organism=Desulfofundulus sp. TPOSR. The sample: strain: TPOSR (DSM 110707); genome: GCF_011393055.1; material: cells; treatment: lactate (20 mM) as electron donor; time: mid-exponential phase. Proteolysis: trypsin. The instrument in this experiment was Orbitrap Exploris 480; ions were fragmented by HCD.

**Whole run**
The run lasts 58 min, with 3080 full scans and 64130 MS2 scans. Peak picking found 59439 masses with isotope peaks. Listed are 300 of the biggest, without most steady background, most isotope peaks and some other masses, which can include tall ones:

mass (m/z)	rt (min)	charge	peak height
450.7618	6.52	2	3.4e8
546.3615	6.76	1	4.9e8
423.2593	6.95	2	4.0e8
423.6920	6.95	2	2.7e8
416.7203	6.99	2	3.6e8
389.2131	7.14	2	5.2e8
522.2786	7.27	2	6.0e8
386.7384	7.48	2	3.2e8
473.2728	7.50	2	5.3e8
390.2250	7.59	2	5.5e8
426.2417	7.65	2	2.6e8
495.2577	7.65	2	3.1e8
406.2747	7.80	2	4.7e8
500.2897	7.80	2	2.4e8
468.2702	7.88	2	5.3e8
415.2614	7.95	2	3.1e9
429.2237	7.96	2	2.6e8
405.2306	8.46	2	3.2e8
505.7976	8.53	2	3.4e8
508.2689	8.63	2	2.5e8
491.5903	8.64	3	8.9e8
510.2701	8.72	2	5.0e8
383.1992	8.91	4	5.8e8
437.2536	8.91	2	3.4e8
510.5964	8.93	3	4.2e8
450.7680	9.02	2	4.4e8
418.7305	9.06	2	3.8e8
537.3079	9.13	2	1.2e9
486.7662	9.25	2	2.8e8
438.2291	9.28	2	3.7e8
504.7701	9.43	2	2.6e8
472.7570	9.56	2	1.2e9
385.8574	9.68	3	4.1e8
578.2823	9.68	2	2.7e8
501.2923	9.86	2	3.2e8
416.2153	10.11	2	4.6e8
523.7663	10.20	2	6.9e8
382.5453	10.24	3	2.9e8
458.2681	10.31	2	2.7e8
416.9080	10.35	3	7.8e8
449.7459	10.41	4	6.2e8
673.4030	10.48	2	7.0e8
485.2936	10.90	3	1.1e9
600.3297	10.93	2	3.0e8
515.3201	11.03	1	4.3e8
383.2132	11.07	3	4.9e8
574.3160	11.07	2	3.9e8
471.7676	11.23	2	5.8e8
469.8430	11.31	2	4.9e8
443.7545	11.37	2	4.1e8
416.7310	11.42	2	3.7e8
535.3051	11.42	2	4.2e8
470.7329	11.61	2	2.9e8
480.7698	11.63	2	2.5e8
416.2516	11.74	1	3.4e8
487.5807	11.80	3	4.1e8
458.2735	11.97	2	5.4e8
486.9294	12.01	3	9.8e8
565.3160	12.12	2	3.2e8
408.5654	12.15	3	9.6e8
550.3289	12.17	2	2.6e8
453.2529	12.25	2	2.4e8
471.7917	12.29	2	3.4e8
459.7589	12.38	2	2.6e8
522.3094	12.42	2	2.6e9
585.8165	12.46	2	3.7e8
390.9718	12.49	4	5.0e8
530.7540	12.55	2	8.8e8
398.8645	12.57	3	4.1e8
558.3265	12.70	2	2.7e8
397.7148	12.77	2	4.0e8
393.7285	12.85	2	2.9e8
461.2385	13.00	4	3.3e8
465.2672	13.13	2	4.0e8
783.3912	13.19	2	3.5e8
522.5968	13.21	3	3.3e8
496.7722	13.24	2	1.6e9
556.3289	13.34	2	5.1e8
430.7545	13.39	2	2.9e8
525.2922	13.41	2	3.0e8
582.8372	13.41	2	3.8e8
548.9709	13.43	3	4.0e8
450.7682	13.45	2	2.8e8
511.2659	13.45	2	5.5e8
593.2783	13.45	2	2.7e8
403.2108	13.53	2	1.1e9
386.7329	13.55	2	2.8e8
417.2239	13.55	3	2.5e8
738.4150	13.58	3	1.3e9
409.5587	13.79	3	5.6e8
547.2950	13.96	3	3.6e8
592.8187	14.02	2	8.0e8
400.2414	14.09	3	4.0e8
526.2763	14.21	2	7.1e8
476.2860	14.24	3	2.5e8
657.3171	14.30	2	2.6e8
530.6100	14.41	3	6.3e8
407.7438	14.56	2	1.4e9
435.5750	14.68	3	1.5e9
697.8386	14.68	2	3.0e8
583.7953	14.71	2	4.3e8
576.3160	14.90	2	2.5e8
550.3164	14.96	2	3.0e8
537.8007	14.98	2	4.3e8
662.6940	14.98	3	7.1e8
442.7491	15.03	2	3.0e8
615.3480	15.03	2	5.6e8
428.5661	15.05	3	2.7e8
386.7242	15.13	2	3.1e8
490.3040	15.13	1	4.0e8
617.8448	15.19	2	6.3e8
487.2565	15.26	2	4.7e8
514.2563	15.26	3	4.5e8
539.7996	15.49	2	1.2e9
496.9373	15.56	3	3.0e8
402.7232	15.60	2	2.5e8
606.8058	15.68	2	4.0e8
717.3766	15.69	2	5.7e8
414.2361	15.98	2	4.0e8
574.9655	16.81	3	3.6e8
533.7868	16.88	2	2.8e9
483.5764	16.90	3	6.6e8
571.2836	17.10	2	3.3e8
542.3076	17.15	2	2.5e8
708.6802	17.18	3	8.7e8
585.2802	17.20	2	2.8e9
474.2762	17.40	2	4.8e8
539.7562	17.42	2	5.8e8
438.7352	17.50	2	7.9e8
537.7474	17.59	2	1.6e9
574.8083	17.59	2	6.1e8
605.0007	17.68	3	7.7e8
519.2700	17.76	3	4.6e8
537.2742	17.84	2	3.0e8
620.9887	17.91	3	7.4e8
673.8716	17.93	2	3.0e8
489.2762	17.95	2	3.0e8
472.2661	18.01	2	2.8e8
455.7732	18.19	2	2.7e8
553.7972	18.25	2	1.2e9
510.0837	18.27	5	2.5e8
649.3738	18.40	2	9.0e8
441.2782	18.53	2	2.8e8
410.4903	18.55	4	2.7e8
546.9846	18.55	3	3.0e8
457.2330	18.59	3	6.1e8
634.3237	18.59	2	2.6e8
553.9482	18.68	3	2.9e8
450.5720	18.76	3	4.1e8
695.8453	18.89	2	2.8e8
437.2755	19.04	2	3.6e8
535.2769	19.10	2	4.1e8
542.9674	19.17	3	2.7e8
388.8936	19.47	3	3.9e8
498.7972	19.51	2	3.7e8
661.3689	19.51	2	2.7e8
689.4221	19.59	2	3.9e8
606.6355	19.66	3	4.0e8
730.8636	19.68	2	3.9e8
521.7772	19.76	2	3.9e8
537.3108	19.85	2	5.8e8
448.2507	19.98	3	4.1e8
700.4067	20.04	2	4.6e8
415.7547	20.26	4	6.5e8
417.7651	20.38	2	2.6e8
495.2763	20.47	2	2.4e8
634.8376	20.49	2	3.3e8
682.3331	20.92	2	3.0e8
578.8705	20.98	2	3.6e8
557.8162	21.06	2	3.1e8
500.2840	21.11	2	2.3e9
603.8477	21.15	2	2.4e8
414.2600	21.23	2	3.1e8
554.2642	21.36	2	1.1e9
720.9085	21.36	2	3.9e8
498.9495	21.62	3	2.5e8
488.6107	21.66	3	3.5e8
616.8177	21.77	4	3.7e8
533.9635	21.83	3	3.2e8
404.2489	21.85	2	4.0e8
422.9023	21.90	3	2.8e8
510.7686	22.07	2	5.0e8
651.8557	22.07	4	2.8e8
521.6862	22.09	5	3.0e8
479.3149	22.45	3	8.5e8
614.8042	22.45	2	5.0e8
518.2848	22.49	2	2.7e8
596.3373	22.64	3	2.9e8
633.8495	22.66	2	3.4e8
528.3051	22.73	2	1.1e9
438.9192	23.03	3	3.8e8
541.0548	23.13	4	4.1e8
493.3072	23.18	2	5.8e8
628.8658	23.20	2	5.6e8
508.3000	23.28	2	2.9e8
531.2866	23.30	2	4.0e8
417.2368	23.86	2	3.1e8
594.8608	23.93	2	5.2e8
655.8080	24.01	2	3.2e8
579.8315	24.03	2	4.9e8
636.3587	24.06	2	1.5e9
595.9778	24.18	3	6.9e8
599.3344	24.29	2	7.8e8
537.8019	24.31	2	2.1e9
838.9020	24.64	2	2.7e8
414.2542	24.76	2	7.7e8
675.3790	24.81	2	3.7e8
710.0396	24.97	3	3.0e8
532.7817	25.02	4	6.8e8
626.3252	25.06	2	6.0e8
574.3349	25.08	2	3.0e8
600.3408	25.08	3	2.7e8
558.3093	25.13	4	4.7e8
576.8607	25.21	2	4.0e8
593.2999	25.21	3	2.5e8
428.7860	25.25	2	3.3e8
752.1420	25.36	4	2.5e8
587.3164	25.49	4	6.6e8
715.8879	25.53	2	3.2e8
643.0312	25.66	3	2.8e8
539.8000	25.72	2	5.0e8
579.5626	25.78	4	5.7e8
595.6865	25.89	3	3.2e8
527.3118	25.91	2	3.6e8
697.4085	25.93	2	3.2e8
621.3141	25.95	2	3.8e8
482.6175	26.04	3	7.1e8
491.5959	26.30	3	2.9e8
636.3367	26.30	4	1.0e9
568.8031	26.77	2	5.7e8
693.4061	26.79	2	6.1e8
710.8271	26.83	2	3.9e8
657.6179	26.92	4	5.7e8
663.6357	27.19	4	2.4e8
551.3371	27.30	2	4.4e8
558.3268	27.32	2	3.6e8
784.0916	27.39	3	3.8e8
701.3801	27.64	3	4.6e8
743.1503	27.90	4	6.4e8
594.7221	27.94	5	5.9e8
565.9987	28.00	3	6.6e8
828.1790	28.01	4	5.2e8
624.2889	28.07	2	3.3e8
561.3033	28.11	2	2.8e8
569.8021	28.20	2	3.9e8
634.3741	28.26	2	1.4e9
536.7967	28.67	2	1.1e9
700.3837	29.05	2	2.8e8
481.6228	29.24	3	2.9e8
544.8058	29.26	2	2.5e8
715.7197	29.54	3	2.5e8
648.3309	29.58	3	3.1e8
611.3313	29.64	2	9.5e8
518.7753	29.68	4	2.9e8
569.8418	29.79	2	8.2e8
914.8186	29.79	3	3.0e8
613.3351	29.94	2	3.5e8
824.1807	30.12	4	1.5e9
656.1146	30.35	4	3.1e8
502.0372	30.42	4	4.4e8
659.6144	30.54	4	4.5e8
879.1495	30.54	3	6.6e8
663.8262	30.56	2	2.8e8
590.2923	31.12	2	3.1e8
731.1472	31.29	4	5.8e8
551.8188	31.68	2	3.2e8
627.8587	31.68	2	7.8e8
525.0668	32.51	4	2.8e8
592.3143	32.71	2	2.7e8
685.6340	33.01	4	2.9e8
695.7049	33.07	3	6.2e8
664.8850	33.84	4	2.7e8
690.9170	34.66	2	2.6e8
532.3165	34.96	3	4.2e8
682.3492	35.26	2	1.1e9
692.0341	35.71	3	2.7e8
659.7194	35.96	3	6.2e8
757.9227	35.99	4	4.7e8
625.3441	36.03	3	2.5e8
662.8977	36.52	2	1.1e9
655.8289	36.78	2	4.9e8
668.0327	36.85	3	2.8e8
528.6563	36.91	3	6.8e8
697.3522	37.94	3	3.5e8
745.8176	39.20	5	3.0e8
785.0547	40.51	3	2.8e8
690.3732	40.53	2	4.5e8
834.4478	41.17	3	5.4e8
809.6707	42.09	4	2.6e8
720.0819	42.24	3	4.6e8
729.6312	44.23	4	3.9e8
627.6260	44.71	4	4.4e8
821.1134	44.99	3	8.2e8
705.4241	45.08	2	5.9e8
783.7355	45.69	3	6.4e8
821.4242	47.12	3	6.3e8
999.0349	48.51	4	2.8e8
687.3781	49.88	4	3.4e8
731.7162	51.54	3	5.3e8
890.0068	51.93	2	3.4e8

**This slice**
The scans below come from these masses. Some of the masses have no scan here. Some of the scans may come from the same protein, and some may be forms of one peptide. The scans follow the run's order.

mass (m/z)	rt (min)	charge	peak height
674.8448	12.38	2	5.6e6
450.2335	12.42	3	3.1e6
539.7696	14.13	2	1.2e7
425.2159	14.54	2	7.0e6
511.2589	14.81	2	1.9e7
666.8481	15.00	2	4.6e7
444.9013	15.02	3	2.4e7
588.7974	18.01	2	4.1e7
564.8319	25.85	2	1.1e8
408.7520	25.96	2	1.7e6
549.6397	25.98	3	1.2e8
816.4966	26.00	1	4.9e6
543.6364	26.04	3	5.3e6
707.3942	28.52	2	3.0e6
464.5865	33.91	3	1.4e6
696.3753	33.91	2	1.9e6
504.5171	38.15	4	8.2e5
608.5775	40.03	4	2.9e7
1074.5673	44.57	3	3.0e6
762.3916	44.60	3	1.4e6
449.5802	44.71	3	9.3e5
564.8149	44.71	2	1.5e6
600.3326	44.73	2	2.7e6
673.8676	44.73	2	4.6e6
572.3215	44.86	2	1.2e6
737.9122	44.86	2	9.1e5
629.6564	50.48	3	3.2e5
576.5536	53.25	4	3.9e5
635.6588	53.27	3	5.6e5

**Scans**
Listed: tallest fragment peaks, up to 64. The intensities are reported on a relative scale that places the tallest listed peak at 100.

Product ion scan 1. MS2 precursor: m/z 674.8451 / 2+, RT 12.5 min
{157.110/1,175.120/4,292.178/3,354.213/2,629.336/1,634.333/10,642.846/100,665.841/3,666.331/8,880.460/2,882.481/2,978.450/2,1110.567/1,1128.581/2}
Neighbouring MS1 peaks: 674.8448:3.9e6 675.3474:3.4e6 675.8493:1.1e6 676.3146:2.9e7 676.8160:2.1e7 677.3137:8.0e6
Matched peaks: y1-H2O (157.110); y1 (175.120); a2 (292.178); y3-NH3 (354.213); precursor-CH4SO(2+) (642.846); precursor-H2O(2+) (665.841); precursor-NH3(2+) (666.331); y9 (882.481); b9 (978.450); b11-CH4SO (1110.567); y11-CH4SO (1128.581)
Suggested sequence: RYM(ox)PGGVNSPVR [90%]

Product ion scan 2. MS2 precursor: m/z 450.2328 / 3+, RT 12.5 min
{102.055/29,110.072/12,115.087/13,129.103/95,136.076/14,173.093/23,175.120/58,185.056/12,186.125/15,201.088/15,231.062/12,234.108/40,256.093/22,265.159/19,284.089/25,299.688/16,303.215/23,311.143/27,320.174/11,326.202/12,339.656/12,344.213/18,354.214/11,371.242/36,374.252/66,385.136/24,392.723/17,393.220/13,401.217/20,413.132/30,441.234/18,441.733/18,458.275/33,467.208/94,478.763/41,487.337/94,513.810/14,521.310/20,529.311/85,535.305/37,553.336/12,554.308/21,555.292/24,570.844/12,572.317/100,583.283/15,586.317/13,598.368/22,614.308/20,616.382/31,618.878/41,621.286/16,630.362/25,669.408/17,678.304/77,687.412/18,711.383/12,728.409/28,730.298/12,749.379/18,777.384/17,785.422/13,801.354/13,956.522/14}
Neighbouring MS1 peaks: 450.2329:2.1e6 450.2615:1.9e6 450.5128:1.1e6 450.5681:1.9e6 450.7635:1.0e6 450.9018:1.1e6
Matched peaks: Imm-Y (136.076); y1 (175.120); y3(2+) (186.125); b3(2+) (234.108); b5(2+) (311.143); b2 (320.174); b6(2+) (339.656); y3-NH3 (354.214); y3 (371.242); y8(2+) (393.220); y4 (458.275); b3 (467.208); y5-H2O (554.308); y5-NH3 (555.292); y5 (572.317); b6-CH4SO (614.308); b5 (621.286); b6 (678.304); y7-NH3 (711.383); y7 (728.409); a7 (749.379); b7 (777.384); y8 (785.422)
Suggested sequence: RYM(ox)PGGVNSPVR [99%]

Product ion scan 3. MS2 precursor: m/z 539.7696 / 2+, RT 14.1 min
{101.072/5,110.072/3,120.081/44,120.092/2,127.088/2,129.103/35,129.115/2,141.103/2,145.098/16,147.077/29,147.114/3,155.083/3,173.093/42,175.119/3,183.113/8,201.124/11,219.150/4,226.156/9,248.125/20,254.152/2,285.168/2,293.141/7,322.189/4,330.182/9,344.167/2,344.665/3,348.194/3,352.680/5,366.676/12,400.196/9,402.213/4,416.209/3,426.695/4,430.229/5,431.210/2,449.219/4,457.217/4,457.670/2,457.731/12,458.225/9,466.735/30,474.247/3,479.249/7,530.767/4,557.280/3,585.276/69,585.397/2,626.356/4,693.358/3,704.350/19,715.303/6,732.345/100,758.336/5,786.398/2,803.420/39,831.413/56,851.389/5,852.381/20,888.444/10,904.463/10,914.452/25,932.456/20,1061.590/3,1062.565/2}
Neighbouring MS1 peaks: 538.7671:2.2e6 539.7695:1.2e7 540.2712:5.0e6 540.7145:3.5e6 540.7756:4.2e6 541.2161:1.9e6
Matched peaks: Imm-Q (101.072); Imm-F (120.081); a1 (129.115); int(TA-CO) (145.098); y2 (147.077); int(TA-H2O) (155.083); int(TA) (173.093); int(VT-H2O) (183.113); int(VT) (201.124); y3 (248.125); b2 (285.168); b5(2+) (293.141); int(FVT-H2O) (330.182); int(FVT) (348.194); b6(2+) (366.676); b3 (400.196); b7(2+) (416.209); b4 (457.217); b8-H2O(2+) (457.731); b8-NH3(2+) (458.225); b8(2+) (466.735); precursor-H2O(2+) (530.767); a5 (557.280); b5 (585.276); a6 (704.350); b6 (732.345); a7 (803.420); b7 (831.413); a8 (904.463); b8-H2O (914.452); b8 (932.456)
Suggested sequence: RQDGQFVTAG [99%]

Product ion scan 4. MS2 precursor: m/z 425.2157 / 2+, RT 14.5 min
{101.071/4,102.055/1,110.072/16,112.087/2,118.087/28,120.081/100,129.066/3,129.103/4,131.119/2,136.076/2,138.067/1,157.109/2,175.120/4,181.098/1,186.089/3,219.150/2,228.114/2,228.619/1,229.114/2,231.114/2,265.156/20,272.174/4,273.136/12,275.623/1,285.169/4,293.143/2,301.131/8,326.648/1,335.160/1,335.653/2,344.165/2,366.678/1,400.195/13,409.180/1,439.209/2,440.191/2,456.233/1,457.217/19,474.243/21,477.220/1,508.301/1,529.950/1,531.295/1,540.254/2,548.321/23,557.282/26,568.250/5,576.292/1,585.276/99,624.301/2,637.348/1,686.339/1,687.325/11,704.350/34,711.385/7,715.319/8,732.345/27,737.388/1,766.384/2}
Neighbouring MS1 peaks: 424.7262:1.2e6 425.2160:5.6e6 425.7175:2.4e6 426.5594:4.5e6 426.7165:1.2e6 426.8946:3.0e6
Relative to scan 3, this peptide measures about 229.11 Da lighter. The peaks in common include scan 3's b2, b3, b4, b5, b5(2+), b6 and b6(2+).
Matched peaks: Imm-Q (101.071); Imm-R-NH3 (112.087); y1 (118.087); Imm-F (120.081); int(GQ) (186.089); b4(2+) (229.114); y2 (265.156); b2 (285.169); b5(2+) (293.143); b6(2+) (366.678); b3 (400.195); b4-H2O (439.209); b4-NH3 (440.191); b4 (457.217); a5 (557.282); b5-NH3 (568.250); b5 (585.276); a6 (704.350); b6-NH3 (715.319); b6 (732.345)
Suggested sequence: RQDGQFV [95%]

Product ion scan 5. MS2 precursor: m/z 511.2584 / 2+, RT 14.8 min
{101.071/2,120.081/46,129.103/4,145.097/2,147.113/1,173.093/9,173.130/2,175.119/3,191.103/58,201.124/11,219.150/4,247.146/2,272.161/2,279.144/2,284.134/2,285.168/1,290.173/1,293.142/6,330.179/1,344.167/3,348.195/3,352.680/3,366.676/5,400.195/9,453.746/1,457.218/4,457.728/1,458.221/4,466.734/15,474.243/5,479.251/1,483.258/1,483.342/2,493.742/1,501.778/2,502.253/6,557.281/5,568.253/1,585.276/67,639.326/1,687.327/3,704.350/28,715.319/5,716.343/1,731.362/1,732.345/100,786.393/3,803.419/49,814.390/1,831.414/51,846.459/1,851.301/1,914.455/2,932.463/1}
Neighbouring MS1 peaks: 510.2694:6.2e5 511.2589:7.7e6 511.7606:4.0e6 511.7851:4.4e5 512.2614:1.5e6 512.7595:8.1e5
Compared with scan 3, the neutral mass is about 57.02 Da lighter. Shared peaks include that scan's b4, b5, b5(2+), b6, b6(2+), b7, b8 and b8(2+). Moved by the same mass: that scan's y3 to 191.103 (y2 here).
Matched peaks: Imm-Q (101.071); Imm-F (120.081); y2-H2O (173.093); int(VT-CO) (173.130); y2 (191.103); int(VT) (201.124); int(FV-CO) (219.150); int(FV) (247.146); y3-H2O (272.161); b5-H2O(2+) (284.134); b2 (285.168); y3 (290.173); b5(2+) (293.142); int(FVT) (348.195); b6(2+) (366.676); b3 (400.195); b4 (457.218); b8-H2O(2+) (457.728); b8-NH3(2+) (458.221); b8(2+) (466.734); precursor-H2O(2+) (502.253); a5 (557.281); b5-NH3 (568.253); b5 (585.276); a6 (704.350); b6-NH3 (715.319); b6 (732.345); a7 (803.419); b7-NH3 (814.390); b7 (831.414); b8-H2O (914.455); b8 (932.463)
Suggested sequence: RQDGQFVTA [99%]

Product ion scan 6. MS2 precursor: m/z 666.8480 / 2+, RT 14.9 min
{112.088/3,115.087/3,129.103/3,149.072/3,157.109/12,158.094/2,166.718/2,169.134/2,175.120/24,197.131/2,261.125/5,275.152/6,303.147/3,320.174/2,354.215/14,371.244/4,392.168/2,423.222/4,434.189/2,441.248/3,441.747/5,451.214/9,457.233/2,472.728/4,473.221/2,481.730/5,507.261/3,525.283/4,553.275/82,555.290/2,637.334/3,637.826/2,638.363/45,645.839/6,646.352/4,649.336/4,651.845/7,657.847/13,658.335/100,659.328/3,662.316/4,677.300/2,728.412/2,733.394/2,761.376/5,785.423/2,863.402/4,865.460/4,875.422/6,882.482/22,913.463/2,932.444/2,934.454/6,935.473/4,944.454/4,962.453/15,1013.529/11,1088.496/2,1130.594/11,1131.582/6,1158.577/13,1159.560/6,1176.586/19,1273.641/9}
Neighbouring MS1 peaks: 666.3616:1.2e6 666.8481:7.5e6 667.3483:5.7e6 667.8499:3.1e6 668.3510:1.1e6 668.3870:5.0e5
Relative to scan 1, the neutral mass is about 15.99 Da lighter. Recurring here: scan 1's y1 and y9. Moved by the same mass: scan 1's b9 to 962.453.
Matched peaks: Imm-R-NH3 (112.088); y1-H2O (157.109); y1-NH3 (158.094); int(PV-CO) (169.134); y1 (175.120); int(PV) (197.131); b2-NH3 (303.147); b2 (320.174); y3-NH3 (354.215); y3 (371.244); int(YMP) (392.168); a3 (423.222); b3-NH3 (434.189); y4-NH3 (441.248); y9(2+) (441.747); b3 (451.214); b9-H2O(2+) (472.728); b9-NH3(2+) (473.221); b9(2+) (481.730); y10(2+) (507.261); y5-NH3 (555.290); precursor-H2O(2+) (657.847); precursor-NH3(2+) (658.335); b6 (662.316); y7 (728.412); b7 (761.376); y8 (785.423); y9-NH3 (865.460); b8 (875.422); y9 (882.482); a9 (934.454); b9-H2O (944.454); b9 (962.453); y10 (1013.529); b11 (1158.577); y11-NH3 (1159.560); y11 (1176.586)
Suggested sequence: RYMPGGVNSPVR [99%]

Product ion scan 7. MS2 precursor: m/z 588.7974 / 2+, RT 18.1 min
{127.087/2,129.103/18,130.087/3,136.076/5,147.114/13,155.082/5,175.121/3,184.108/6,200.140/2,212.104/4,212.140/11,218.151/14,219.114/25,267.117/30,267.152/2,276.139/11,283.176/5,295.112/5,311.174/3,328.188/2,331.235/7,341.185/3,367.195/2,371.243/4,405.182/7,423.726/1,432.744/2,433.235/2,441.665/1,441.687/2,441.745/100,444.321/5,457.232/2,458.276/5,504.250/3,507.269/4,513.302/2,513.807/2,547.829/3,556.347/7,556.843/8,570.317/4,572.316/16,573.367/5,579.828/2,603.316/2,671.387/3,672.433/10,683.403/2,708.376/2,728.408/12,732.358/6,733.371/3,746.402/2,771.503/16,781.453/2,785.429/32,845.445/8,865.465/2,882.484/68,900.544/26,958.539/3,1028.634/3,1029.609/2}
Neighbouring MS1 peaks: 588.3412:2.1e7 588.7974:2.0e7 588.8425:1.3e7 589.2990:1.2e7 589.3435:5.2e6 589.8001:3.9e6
Relative to scan 6, this peptide measures about 156.10 Da lighter. Recurring here: that scan's y1, y3, y7, y8, y9, y9(2+) and y10(2+). Moved by the same mass: that scan's b3 to 295.112 (b2 here).
Matched peaks: int(PG-CO) (127.087); Imm-Y (136.076); int(PG) (155.082); y1 (175.121); int(PGG) (212.104); a2 (267.117); b2 (295.112); int(PGGV) (311.174); y3 (371.243); y9-H2O(2+) (432.744); y9-NH3(2+) (433.235); y9(2+) (441.745); y4 (458.276); y10(2+) (507.269); y5 (572.316); y6 (671.387); y7 (728.408); y8 (785.429); y9-NH3 (865.465); y9 (882.484)
Suggested sequence: YMPGGVNSPVR [99%]

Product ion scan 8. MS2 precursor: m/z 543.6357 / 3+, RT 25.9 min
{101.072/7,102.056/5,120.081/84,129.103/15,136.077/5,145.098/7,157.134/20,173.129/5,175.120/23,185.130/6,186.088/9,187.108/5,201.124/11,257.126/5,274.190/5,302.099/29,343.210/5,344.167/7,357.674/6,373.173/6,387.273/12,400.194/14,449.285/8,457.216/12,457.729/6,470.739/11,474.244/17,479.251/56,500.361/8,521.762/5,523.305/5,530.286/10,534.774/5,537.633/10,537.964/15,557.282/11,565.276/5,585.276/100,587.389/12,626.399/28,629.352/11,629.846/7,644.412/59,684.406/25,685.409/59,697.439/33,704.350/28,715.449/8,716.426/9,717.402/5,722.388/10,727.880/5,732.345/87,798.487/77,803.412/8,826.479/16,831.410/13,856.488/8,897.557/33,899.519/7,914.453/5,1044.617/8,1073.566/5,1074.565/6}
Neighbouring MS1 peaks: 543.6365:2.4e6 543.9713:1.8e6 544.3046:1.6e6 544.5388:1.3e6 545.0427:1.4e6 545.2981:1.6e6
Compared with scan 3, this peptide measures about 550.36 Da heavier. Recurring here: that scan's b3, b4, b5, b6 and b7. Moved by the same mass: scan 3's y3 to 798.487 (y8 here).
Matched peaks: Imm-Q (101.072); Imm-F (120.081); int(SI-CO) (173.129); y1 (175.120); int(GQ) (186.088); int(SI) (201.124); y2 (274.190); b6-H2O(2+) (357.674); y3 (387.273); b3 (400.194); y9(2+) (449.285); b4 (457.216); b8(2+) (457.729); y4 (500.361); b10(2+) (521.762); precursor-H2O(3+) (537.633); precursor-NH3(3+) (537.964); a5 (557.282); b11(2+) (565.276); b5 (585.276); y5 (587.389); y6-H2O (626.399); y6 (644.412); y7-H2O (697.439); a6 (704.350); y7 (715.449); b6 (732.345); y8 (798.487); b7 (831.410); y9 (897.557); b8 (914.453); y10 (1044.617)
Suggested sequence: RQDGQFVT(-h2o)AGSILVR [90%]

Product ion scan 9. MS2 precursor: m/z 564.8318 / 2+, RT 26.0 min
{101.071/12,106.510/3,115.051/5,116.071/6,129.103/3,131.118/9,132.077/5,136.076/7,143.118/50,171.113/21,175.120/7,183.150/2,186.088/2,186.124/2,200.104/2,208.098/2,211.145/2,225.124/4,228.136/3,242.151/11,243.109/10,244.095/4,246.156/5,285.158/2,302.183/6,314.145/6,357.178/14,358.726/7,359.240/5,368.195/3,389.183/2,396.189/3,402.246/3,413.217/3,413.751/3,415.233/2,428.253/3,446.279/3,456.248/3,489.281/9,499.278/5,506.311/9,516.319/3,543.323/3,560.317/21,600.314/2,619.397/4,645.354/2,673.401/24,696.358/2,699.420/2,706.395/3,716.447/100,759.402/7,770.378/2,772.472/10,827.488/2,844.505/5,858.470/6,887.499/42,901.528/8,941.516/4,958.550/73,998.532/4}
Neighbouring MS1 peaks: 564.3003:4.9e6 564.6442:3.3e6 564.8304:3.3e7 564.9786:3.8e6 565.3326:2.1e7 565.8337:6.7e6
Matched peaks: Imm-Q (101.071); int(GG) (115.051); a2 (143.118); b2 (171.113); y1 (175.120); int(PL-CO) (183.150); int(GQ) (186.088); int(PL) (211.145); b3 (228.136); int(GGQ) (243.109); y2 (246.156); b4 (285.158); y6(2+) (358.726); y3 (359.240); b5-NH3 (396.189); b5 (413.217); y4-NH3 (489.281); y4 (506.311); y5 (619.397); y6-NH3 (699.420); y6 (716.447); y7-NH3 (827.488); y7 (844.505); y8 (901.528); y9-NH3 (941.516); y9 (958.550)
Suggested sequence: AVGGQPLFIAR [99%]

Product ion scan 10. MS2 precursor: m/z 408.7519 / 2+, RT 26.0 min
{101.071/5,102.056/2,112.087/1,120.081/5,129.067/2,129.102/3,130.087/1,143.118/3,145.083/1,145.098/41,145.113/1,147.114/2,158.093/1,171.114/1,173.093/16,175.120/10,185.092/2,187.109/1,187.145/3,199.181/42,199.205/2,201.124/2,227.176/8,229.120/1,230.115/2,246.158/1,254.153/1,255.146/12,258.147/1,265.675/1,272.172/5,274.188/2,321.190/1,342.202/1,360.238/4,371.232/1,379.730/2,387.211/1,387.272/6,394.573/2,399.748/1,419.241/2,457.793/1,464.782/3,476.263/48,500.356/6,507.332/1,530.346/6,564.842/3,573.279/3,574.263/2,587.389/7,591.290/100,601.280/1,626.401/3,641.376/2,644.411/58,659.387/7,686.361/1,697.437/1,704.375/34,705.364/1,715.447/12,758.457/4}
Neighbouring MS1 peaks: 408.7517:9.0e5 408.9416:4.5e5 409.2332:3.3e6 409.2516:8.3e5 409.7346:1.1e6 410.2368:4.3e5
Compared with scan 8, this peptide measures about 812.40 Da lighter. Recurring here: that scan's y1, y2, y3, y4, y5, y6 and y7.
Matched peaks: Imm-R-NH3 (112.087); a2 (145.098); y1-NH3 (158.093); b2 (173.093); y1 (175.120); b3 (230.115); int(GSI) (258.147); y2 (274.188); int(GSIL) (371.232); y3 (387.272); precursor-H2O(2+) (399.748); y4 (500.356); y5 (587.389); y6-H2O (626.401); y6 (644.411); y7-H2O (697.437); y7 (715.447)
Suggested sequence: TAGSILVR [99%]

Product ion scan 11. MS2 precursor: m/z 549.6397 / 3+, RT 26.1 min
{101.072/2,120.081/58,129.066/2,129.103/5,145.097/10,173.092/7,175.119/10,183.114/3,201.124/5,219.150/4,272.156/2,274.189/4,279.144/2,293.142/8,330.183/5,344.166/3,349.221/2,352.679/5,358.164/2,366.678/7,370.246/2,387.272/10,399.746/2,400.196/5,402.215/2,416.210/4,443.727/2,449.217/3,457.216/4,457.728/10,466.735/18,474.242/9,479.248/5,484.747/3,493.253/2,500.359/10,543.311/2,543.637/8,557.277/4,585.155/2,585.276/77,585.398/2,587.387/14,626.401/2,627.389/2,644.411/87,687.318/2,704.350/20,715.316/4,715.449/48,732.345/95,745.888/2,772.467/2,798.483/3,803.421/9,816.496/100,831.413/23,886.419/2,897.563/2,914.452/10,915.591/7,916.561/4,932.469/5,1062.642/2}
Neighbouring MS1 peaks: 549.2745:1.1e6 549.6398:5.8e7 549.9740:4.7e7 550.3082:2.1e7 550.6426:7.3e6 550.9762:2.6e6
Relative to scan 8, the neutral mass is about 18.01 Da heavier. Shared peaks include that scan's b7, y1, y2, y3, y4, y5, y6 and y7. Shifted by that mass, divided by the ion's charge: that scan's b8 to 932.469, b8(2+) to 466.735, y8 to 816.496, y10 to 1062.642.
Matched peaks: Imm-Q (101.072); Imm-F (120.081); int(AG) (129.066); int(TA-CO) (145.097); int(TA) (173.092); y1 (175.119); int(VT-H2O) (183.114); int(VT) (201.124); y2 (274.189); b5(2+) (293.142); y7-H2O(2+) (349.221); b6-NH3(2+) (358.164); b6(2+) (366.678); y3-NH3 (370.246); y3 (387.272); y8-H2O(2+) (399.746); b3 (400.196); b7(2+) (416.210); b4 (457.216); b8-H2O(2+) (457.728); b8(2+) (466.735); b9-H2O(2+) (493.253); y4 (500.359); precursor-H2O(3+) (543.637); a5 (557.277); b5 (585.276); y5 (587.387); y6-H2O (626.401); y6-NH3 (627.389); y6 (644.411); a6 (704.350); b6-NH3 (715.316); y7 (715.449); b6 (732.345); y8-H2O (798.483); a7 (803.421); y8 (816.496); b7 (831.413); y9-H2O (897.563); b8-H2O (914.452); b8 (932.469); y10 (1062.642)
Suggested sequence: RQDGQFVTAGSILVR [99%]

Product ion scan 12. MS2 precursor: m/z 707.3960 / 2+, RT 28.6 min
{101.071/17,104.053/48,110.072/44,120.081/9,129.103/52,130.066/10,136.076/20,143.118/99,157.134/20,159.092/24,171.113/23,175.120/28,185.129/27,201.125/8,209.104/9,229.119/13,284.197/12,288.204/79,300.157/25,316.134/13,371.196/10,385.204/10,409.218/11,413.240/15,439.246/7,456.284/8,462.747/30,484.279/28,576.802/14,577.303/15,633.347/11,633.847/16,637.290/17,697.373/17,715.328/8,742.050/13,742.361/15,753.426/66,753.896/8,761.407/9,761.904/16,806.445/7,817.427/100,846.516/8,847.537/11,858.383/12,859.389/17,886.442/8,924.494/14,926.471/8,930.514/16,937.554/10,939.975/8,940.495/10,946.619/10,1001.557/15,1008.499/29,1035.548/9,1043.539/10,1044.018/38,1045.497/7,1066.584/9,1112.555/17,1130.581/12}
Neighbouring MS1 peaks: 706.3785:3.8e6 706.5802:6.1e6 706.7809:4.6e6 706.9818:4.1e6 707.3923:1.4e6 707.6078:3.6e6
Matched peaks: Imm-M (104.053); a2 (157.134); y1 (175.120); b2 (185.129); b3 (284.197); int(VEA) (300.157); y7(2+) (409.218); b4 (413.240); a5 (456.284); b5 (484.279); y7-CH4SO (753.426); y7 (817.427); b9-H2O (846.516); y8 (930.514); y9-CH4SO (937.554); y9 (1001.557); y10 (1130.581)
Suggested sequence: AIVEALPAVEM(ox)VR [99%]

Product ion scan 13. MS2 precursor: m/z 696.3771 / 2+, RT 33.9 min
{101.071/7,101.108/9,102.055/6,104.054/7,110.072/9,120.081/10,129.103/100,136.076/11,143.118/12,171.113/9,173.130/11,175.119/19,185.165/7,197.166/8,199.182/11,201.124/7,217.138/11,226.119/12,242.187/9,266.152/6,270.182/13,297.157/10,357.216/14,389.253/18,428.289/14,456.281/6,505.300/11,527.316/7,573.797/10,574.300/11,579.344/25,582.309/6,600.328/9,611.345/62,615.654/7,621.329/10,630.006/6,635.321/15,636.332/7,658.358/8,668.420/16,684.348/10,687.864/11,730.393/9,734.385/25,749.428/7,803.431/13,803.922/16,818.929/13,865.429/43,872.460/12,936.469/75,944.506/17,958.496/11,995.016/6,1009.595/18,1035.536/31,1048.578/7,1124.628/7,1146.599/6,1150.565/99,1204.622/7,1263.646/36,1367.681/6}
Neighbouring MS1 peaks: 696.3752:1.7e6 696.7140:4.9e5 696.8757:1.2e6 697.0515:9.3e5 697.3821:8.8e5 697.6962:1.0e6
Matched peaks: a1 (101.108); Imm-M (104.054); int(VA-CO) (143.118); int(VA) (171.113); y1 (175.119); b2 (242.187); b3 (357.216); y3 (389.253); a4 (428.289); b4 (456.281); b5 (527.316); y5 (635.321); b6 (658.358); precursor-NH3(2+) (687.864); y6 (734.385); y7 (865.429); y8 (936.469); y9 (1035.536); y10 (1150.565); y11 (1263.646)
Suggested sequence: KIDVAMVMDTLR [99%]

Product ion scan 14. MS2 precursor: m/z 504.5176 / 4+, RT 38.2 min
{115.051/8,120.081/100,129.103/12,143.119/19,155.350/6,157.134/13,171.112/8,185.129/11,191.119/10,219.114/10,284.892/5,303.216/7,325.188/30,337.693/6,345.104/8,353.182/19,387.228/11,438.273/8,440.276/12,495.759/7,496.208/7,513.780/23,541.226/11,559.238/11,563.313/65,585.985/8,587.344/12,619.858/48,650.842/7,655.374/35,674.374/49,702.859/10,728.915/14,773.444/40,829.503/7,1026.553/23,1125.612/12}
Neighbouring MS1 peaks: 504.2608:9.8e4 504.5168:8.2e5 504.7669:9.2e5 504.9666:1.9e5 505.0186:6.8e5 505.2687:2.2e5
Matched peaks: b2 (115.051); Imm-F (120.081); y1-H2O (129.103); int(AL-CO) (157.134); int(AL) (185.129); int(FA-CO) (191.119); int(FA) (219.114); y2 (303.216); y5(2+) (337.693); b4 (345.104); int(VD(-h2o)GV) (353.182); y6(2+) (387.228); y3 (440.276); y9(2+) (513.780); b6-H2O (541.226); b6 (559.238); y10(2+) (563.313); y4 (587.344); y11(2+) (619.858); y12(2+) (655.374); y5 (674.374); y13(2+) (728.915); y6 (773.444); y9 (1026.553); y10 (1125.612)
Suggested sequence: GGDDTLFALVD(-h2o)GVVSFHRK [85%]

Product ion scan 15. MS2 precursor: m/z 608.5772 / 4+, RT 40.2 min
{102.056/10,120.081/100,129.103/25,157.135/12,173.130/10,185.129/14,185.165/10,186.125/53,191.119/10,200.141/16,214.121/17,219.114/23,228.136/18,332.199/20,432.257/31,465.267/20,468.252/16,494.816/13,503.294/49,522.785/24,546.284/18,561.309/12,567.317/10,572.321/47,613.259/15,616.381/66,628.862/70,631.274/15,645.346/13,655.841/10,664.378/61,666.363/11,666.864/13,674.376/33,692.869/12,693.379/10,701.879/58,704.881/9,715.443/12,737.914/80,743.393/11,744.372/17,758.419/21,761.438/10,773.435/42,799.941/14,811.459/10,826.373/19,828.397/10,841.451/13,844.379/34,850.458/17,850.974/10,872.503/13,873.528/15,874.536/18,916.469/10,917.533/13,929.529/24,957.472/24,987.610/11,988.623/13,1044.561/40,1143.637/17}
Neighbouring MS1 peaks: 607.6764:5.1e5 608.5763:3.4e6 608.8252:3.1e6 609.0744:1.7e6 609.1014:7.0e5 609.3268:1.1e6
Matched peaks: Imm-F (120.081); y1-H2O (129.103); int(AL-CO) (157.135); int(AL) (185.129); a2 (186.125); b4-H2O(2+) (191.119); b2 (214.121); int(FA) (219.114); int(LFA) (332.199); y8(2+) (465.267); y9(2+) (522.785); y10(2+) (572.321); y11(2+) (628.862); y12(2+) (664.378); y5 (674.376); y13(2+) (737.914); y6 (773.435); b9-H2O (826.373); b9 (844.379); y7 (872.503); y8 (929.529); b10 (957.472); y9 (1044.561); y10 (1143.637)
Suggested sequence: NVGKGGDDTLFALVDGVVSFHRK [99%]

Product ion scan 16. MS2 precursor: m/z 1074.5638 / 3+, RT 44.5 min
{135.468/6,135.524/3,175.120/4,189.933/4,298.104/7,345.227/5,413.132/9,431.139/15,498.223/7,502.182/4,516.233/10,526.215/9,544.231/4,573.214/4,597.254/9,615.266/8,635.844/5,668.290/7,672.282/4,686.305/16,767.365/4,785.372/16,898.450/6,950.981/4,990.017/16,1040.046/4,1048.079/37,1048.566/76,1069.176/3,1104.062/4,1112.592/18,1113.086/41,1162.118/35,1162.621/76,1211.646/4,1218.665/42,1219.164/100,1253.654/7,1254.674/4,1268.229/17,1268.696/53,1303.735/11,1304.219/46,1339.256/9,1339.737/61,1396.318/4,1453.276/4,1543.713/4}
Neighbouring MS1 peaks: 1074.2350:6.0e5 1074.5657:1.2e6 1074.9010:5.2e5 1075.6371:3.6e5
Matched peaks: y1 (175.120); b3-H2O (298.104); y3 (345.227); b4-H2O (413.132); b4 (431.139); a5 (516.233); b5-H2O (526.215); b5 (544.231); b6-H2O (597.254); b6 (615.266); y11(2+) (635.844); b7-H2O (668.290); b7 (686.305); b8-H2O (767.365); b8 (785.372); b9 (898.450); y20-NH3(2+) (1040.046); y20(2+) (1048.566); y21-H2O(2+) (1104.062); y21(2+) (1113.086); y22(2+) (1162.621); y23(2+) (1219.164); y11-NH3 (1253.654); y24(2+) (1268.696); y25(2+) (1304.219); y26(2+) (1339.737)
Suggested sequence: EGEDIAAVIVEPVAGN(deam)MGVVPPREGFLEGLR [65%]

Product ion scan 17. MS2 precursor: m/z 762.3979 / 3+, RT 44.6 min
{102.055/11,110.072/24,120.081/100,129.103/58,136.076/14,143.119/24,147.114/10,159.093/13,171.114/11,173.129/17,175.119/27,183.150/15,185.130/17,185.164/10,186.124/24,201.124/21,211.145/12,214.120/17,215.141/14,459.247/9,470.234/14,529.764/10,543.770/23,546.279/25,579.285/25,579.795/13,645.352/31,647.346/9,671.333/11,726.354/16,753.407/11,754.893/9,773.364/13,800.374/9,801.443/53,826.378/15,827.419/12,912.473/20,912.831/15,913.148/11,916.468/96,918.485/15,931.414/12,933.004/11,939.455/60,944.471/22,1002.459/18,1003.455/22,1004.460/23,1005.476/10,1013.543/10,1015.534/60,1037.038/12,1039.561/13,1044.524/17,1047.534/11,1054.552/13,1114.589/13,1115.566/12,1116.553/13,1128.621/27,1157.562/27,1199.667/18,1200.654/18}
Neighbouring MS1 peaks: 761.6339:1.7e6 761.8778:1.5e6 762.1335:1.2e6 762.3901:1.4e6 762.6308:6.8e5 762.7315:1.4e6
Matched peaks: Imm-H (110.072); Imm-F (120.081); y1 (175.119); int(AL) (185.130); a2 (186.124); b2 (214.120); y3 (459.247); b10(2+) (470.234); b11(2+) (543.770); y4 (546.279); b12(2+) (579.285); y5 (645.352); y7 (801.443); b9 (826.378); y8 (916.468); b10 (939.455); y9 (1015.534); b21-NH3(2+) (1047.534); y10 (1128.621); b12 (1157.562); y11 (1199.667)
Suggested sequence: NVGKGGDDT(-h2o)LFALVDGVVSFHR [35%] or NVGKGGDD(-h2o)TLFALVDGVVSFHR [25%] or NVGKGGD(-h2o)DTLFALVDGVVSFHR [25%]

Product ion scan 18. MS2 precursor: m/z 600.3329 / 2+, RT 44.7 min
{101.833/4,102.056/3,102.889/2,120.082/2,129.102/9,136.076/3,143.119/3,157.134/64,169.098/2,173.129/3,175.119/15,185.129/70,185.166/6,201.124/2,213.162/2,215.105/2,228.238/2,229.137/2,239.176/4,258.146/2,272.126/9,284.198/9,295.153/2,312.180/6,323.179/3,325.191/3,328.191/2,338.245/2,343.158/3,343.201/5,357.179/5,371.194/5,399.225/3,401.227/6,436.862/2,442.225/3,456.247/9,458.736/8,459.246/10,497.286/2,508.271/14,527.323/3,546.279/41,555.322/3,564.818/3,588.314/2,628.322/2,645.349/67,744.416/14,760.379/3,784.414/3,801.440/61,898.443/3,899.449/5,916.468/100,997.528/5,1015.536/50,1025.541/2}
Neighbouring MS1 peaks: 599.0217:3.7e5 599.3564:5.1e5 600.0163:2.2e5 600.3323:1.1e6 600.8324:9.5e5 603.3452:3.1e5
Matched peaks: Imm-F (120.082); a2 (157.134); y1 (175.119); b2 (185.129); int(LV-CO) (185.166); int(LV) (213.162); int(VD) (215.105); int(VDG) (272.126); b3 (284.198); y2-NH3 (295.153); y2 (312.180); y5(2+) (323.179); int(GVVS) (343.201); int(VDGV) (371.194); b4 (399.225); y7(2+) (401.227); y3-NH3 (442.225); b5 (456.247); y8(2+) (458.736); y3 (459.246); y9(2+) (508.271); a6 (527.323); y4 (546.279); b6 (555.322); y10(2+) (564.818); y5-NH3 (628.322); y5 (645.349); y6 (744.416); y7-NH3 (784.414); y7 (801.440); y8-NH3 (899.449); y8 (916.468); y9-H2O (997.528); y9 (1015.536); b10 (1025.541)
Suggested sequence: ALVDGVVSFHR [99%]

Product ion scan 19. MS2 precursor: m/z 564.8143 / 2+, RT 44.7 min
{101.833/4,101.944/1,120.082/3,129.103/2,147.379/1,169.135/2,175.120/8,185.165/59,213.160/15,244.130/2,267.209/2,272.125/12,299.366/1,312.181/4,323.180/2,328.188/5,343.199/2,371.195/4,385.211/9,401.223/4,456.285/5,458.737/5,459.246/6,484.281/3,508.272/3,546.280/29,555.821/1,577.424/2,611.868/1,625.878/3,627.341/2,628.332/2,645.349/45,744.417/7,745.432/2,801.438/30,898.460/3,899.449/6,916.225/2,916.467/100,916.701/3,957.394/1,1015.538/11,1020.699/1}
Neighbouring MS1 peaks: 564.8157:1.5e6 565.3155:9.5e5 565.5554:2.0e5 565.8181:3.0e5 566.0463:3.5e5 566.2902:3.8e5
Relative to scan 18, the neutral mass is about 71.04 Da lighter. The two peak together, so the shorter may have broken off the longer in the ion source. Shared peaks include scan 18's y5(2+), y6, y7, y7(2+), y8, y8(2+), y9 and y9(2+). Shifted by that mass: that scan's b3 to 213.160 (b2 here), b4 to 328.188 (b3 here), b5 to 385.211 (b4 here), b6 to 484.281 (b5 here).
Matched peaks: Imm-F (120.082); y1 (175.120); a2 (185.165); b2 (213.160); int(VDG) (272.125); y2 (312.181); y5(2+) (323.180); b3 (328.188); int(GVVS) (343.199); int(VDGV) (371.195); b4 (385.211); y7(2+) (401.223); a5 (456.285); y8(2+) (458.737); y3 (459.246); b5 (484.281); y9(2+) (508.272); y4 (546.280); y5-H2O (627.341); y5 (645.349); y6 (744.417); y7 (801.438); y8-H2O (898.460); y8-NH3 (899.449); y8 (916.467); y9 (1015.538)
Suggested sequence: LVDGVVSFHR [99%]

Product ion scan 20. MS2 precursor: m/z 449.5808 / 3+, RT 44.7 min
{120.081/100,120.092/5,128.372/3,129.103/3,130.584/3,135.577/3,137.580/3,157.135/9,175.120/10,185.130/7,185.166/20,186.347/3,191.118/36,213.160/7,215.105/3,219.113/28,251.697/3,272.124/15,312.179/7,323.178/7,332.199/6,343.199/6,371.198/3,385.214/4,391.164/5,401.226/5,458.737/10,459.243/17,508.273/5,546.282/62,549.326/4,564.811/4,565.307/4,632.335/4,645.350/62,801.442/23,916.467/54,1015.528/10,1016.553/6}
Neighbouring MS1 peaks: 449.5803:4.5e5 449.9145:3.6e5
Compared with scan 18, this peptide measures about 147.07 Da heavier. The two peak together, so the shorter may have broken off the longer in the ion source. The peaks in common include that scan's y5, y5(2+), y7(2+), y8, y8(2+), y9, y9(2+) and y10(2+). Moved by the same mass: scan 18's b2 to 332.199 (b3 here).
Matched peaks: Imm-F (120.081); int(AL-CO) (157.135); y1 (175.120); int(AL) (185.130); int(LV-CO) (185.166); a2 (191.118); int(LV) (213.160); int(VD) (215.105); b2 (219.113); int(VDG) (272.124); y2 (312.179); y5(2+) (323.178); b3 (332.199); int(GVVS) (343.199); y7(2+) (401.226); y8(2+) (458.737); y3 (459.243); y9(2+) (508.273); y10(2+) (564.811); y5 (645.350); b8 (801.442); y8 (916.467); y9 (1015.528)
Suggested sequence: FALVDGVVSFHR [99%]

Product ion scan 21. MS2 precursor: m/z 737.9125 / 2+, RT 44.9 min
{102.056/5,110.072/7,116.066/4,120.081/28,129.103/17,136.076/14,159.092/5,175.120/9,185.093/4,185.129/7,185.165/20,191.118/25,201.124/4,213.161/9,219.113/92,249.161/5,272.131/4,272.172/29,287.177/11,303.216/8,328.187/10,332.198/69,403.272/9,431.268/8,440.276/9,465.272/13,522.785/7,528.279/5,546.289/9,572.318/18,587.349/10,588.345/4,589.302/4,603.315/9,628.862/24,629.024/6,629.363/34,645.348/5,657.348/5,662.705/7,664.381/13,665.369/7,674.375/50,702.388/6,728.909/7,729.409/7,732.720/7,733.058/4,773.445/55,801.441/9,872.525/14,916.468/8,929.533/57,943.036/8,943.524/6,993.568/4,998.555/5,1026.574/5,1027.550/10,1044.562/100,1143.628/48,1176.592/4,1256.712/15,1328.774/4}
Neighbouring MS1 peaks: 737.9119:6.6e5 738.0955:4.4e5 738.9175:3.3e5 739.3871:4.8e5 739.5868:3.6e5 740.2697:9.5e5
Against scan 20, the neutral mass is about 128.09 Da heavier. Recurring here: that scan's b2 and b3. Shifted by that mass, divided by the ion's charge: that scan's y1 to 303.216 (y2 here), y2 to 440.276 (y3 here), y5 to 773.445 (y6 here), y7(2+) to 465.272 (y8(2+) here), y8 to 1044.562 (y9 here).
Matched peaks: Imm-H (110.072); Imm-F (120.081); y1-H2O (129.103); int(AL) (185.129); int(LV-CO) (185.165); a2 (191.118); int(LV) (213.161); b2 (219.113); y2 (303.216); int(LVD) (328.187); b3 (332.198); a4 (403.272); b4 (431.268); y3 (440.276); y8(2+) (465.272); y9(2+) (522.785); b5-H2O (528.279); b5 (546.289); y10(2+) (572.318); y4 (587.349); b6 (603.315); y11(2+) (628.862); y11(2+) M+1 (629.363); y5-NH3 (657.348); y12(2+) (664.381); y5 (674.375); b7 (702.388); precursor-H2O(2+) (728.909); precursor-NH3(2+) (729.409); y6 (773.445); y8 (929.533); y9 (1044.562); y10 (1143.628); y11 (1256.712)
Suggested sequence: FALVDGVVSFHRK [99%]

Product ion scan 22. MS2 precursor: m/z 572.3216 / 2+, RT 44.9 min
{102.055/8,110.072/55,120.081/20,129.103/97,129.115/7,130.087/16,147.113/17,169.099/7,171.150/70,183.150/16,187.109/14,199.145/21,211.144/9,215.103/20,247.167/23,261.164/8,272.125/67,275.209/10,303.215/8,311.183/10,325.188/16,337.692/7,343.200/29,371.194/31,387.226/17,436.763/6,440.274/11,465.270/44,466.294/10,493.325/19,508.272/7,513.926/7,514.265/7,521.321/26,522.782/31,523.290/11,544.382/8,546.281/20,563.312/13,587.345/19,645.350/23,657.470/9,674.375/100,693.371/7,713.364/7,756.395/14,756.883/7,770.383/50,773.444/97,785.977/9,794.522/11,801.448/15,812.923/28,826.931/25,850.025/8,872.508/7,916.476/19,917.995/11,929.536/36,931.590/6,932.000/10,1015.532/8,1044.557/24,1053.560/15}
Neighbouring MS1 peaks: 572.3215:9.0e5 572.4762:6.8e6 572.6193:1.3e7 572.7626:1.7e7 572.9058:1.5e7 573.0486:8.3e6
Compared with scan 21, the neutral mass is about 331.18 Da lighter. The two peak together, so the shorter may have broken off the longer in the ion source. Shared peaks include that scan's y3, y4, y5, y6, y8, y8(2+), y9 and y9(2+). Moved by the same mass: that scan's b5 to 215.103 (b2 here).
Matched peaks: Imm-H (110.072); Imm-F (120.081); y1-H2O (129.103); Imm-R (129.115); y1-NH3 (130.087); y1 (147.113); int(VV-CO) (171.150); a2 (187.109); int(VV) (199.145); b2 (215.103); b3 (272.125); y2 (303.215); y5(2+) (337.692); a4 (343.200); b4 (371.194); y6(2+) (387.226); y7(2+) (436.763); y3 (440.274); y8(2+) (465.270); y9-NH3(2+) (514.265); y9(2+) (522.782); precursor-H2O(2+) (563.312); y4 (587.345); y5 (674.375); y6 (773.444); y7 (872.508); y8 (929.536); y9 (1044.557)
Suggested sequence: VDGVVSFHRK [99%]

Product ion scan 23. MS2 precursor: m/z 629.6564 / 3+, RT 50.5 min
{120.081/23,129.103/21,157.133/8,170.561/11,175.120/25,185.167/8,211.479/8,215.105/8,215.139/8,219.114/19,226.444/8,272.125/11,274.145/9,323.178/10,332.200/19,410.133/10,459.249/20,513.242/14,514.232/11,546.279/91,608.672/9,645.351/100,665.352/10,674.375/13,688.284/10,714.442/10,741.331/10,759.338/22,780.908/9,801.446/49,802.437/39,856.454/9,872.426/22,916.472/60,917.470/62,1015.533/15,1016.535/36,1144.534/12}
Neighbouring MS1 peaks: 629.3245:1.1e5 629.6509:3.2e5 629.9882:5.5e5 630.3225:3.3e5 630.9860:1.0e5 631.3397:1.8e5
Matched peaks: Imm-F (120.081); y1 (175.120); int(VD) (215.105); int(FA) (219.114); int(VDG) (272.125); y5(2+) (323.178); int(LFA) (332.200); b5-H2O (410.133); y3 (459.249); y4 (546.279); y5 (645.351); y12-NH3(2+) (665.352); b7 (688.284); b8-H2O (741.331); b8 (759.338); y7 (801.446); b9 (872.426); y8 (916.472); y8 M+1 (917.470); y9 (1015.533)
Suggested sequence: GGDDT(-h2o)LFALVDGVVSFHR [35%] or GGDD(-h2o)TLFALVDGVVSFHR [25%] or GGD(-h2o)DTLFALVDGVVSFHR [25%]

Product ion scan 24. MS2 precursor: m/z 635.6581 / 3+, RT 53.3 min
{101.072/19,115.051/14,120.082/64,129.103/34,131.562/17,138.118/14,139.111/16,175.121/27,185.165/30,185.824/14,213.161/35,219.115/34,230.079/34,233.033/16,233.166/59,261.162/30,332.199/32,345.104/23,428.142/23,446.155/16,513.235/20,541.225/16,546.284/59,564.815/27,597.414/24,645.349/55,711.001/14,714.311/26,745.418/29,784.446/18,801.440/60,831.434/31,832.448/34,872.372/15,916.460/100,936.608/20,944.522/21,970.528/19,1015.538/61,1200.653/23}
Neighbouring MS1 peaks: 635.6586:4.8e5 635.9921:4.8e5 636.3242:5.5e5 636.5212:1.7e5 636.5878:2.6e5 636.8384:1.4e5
Compared with scan 20, this peptide measures about 558.23 Da heavier. Recurring here: that scan's y1, y5, y8, y9 and y10(2+).
Matched peaks: b2 (115.051); Imm-F (120.082); y1 (175.121); int(LV-CO) (185.165); int(LV) (213.161); int(FA) (219.115); b3 (230.079); int(LF-CO) (233.166); int(LF) (261.162); int(LFA) (332.199); b4 (345.104); b5-H2O (428.142); b5 (446.155); b6-H2O (541.225); y4 (546.284); y10(2+) (564.815); y5 (645.349); y7 (801.440); y8 (916.460); y9 (1015.538)
Suggested sequence: GGDDTLFALVDGVVSFHR [99%]

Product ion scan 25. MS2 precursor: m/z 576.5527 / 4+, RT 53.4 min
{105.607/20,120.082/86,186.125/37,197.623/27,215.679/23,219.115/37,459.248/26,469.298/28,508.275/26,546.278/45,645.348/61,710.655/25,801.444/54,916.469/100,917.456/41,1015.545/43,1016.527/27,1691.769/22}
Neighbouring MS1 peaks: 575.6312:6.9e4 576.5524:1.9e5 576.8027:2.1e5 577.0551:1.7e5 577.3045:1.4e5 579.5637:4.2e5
Compared with scan 15, the neutral mass is about 128.10 Da lighter. Moved by the same mass: scan 15's y5 to 546.278 (y4 here), y6 to 645.348 (y5 here), y8 to 801.444 (y7 here), y9 to 916.469 (y8 here), y10 to 1015.545 (y9 here).
Matched peaks: Imm-F (120.082); a2 (186.125); int(FA) (219.115); y3 (459.248); y9(2+) (508.275); y4 (546.278); y5 (645.348); y7 (801.444); y8 (916.469); y9 (1015.545)
Suggested sequence: NVGKGGDDTLFALVDGVVSFHR [90%]

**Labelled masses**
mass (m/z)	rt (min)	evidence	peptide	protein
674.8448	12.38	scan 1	RYM(ox)PGGVNSPVR	hemL
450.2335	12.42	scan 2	RYM(ox)PGGVNSPVR	hemL
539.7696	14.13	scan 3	RQDGQFVTAG	rpmA
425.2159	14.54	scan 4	RQDGQFV	rpmA
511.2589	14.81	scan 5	RQDGQFVTA	rpmA
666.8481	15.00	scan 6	RYMPGGVNSPVR	hemL
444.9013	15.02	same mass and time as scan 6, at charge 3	RYMPGGVNSPVR	hemL
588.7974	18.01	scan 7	YMPGGVNSPVR	hemL
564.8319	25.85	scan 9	AVGGQPLFIAR	hemL
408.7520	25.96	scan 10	TAGSILVR	rpmA
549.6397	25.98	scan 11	RQDGQFVTAGSILVR	rpmA
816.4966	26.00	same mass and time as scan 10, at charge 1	TAGSILVR	rpmA
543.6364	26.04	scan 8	RQDGQFVT(-h2o)AGSILVR	rpmA
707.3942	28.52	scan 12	AIVEALPAVEM(ox)VR	hemL
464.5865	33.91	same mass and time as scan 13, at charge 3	KIDVAMVMDTLR	Heterodisulfide reductase subunit C (A0A1M6DI86)
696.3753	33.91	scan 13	KIDVAMVMDTLR	Heterodisulfide reductase subunit C (A0A1M6DI86)
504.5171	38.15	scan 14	GGDDTLFALVD(-h2o)GVVSFHRK	rpmA
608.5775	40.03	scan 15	NVGKGGDDTLFALVDGVVSFHRK	rpmA
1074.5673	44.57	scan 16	EGEDIAAVIVEPVAGN(deam)MGVVPPREGFLEGLR (uncertain)	hemL, if the peptide is right
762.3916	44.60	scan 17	NVGKGGDDT(-h2o)LFALVDGVVSFHR (site uncertain)	rpmA
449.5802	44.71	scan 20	FALVDGVVSFHR	rpmA
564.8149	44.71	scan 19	LVDGVVSFHR	rpmA
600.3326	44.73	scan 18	ALVDGVVSFHR	rpmA
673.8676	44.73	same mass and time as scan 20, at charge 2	FALVDGVVSFHR	rpmA
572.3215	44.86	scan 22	VDGVVSFHRK	rpmA
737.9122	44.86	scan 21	FALVDGVVSFHRK	rpmA
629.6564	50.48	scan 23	GGDDT(-h2o)LFALVDGVVSFHR (site uncertain)	rpmA
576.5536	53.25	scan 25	NVGKGGDDTLFALVDGVVSFHR	rpmA
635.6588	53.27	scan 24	GGDDTLFALVDGVVSFHR	rpmA

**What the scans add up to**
- Scans 1, 2, 6, 7, 9 and 12: 4 peptides of Glutamate-1-semialdehyde 2,1-aminomutase (hemL, A0A1M6L7K0, Desulfofundulus thermosubterraneus). These scans cover residues 15-26, 30-40 and 100-112 of its 430 residues. Scan 16 may belong here too.
- Scans 3, 4, 5, 8, 10, 11, 14, 15, 17, 18, 19, 20, 21, 22, 23, 24 and 25: 14 peptides of Large ribosomal subunit protein bL27 (rpmA, A0A1M6FIC6, Desulfofundulus thermosubterraneus). These scans cover residues 25-39 and 50-72 of its 89 residues.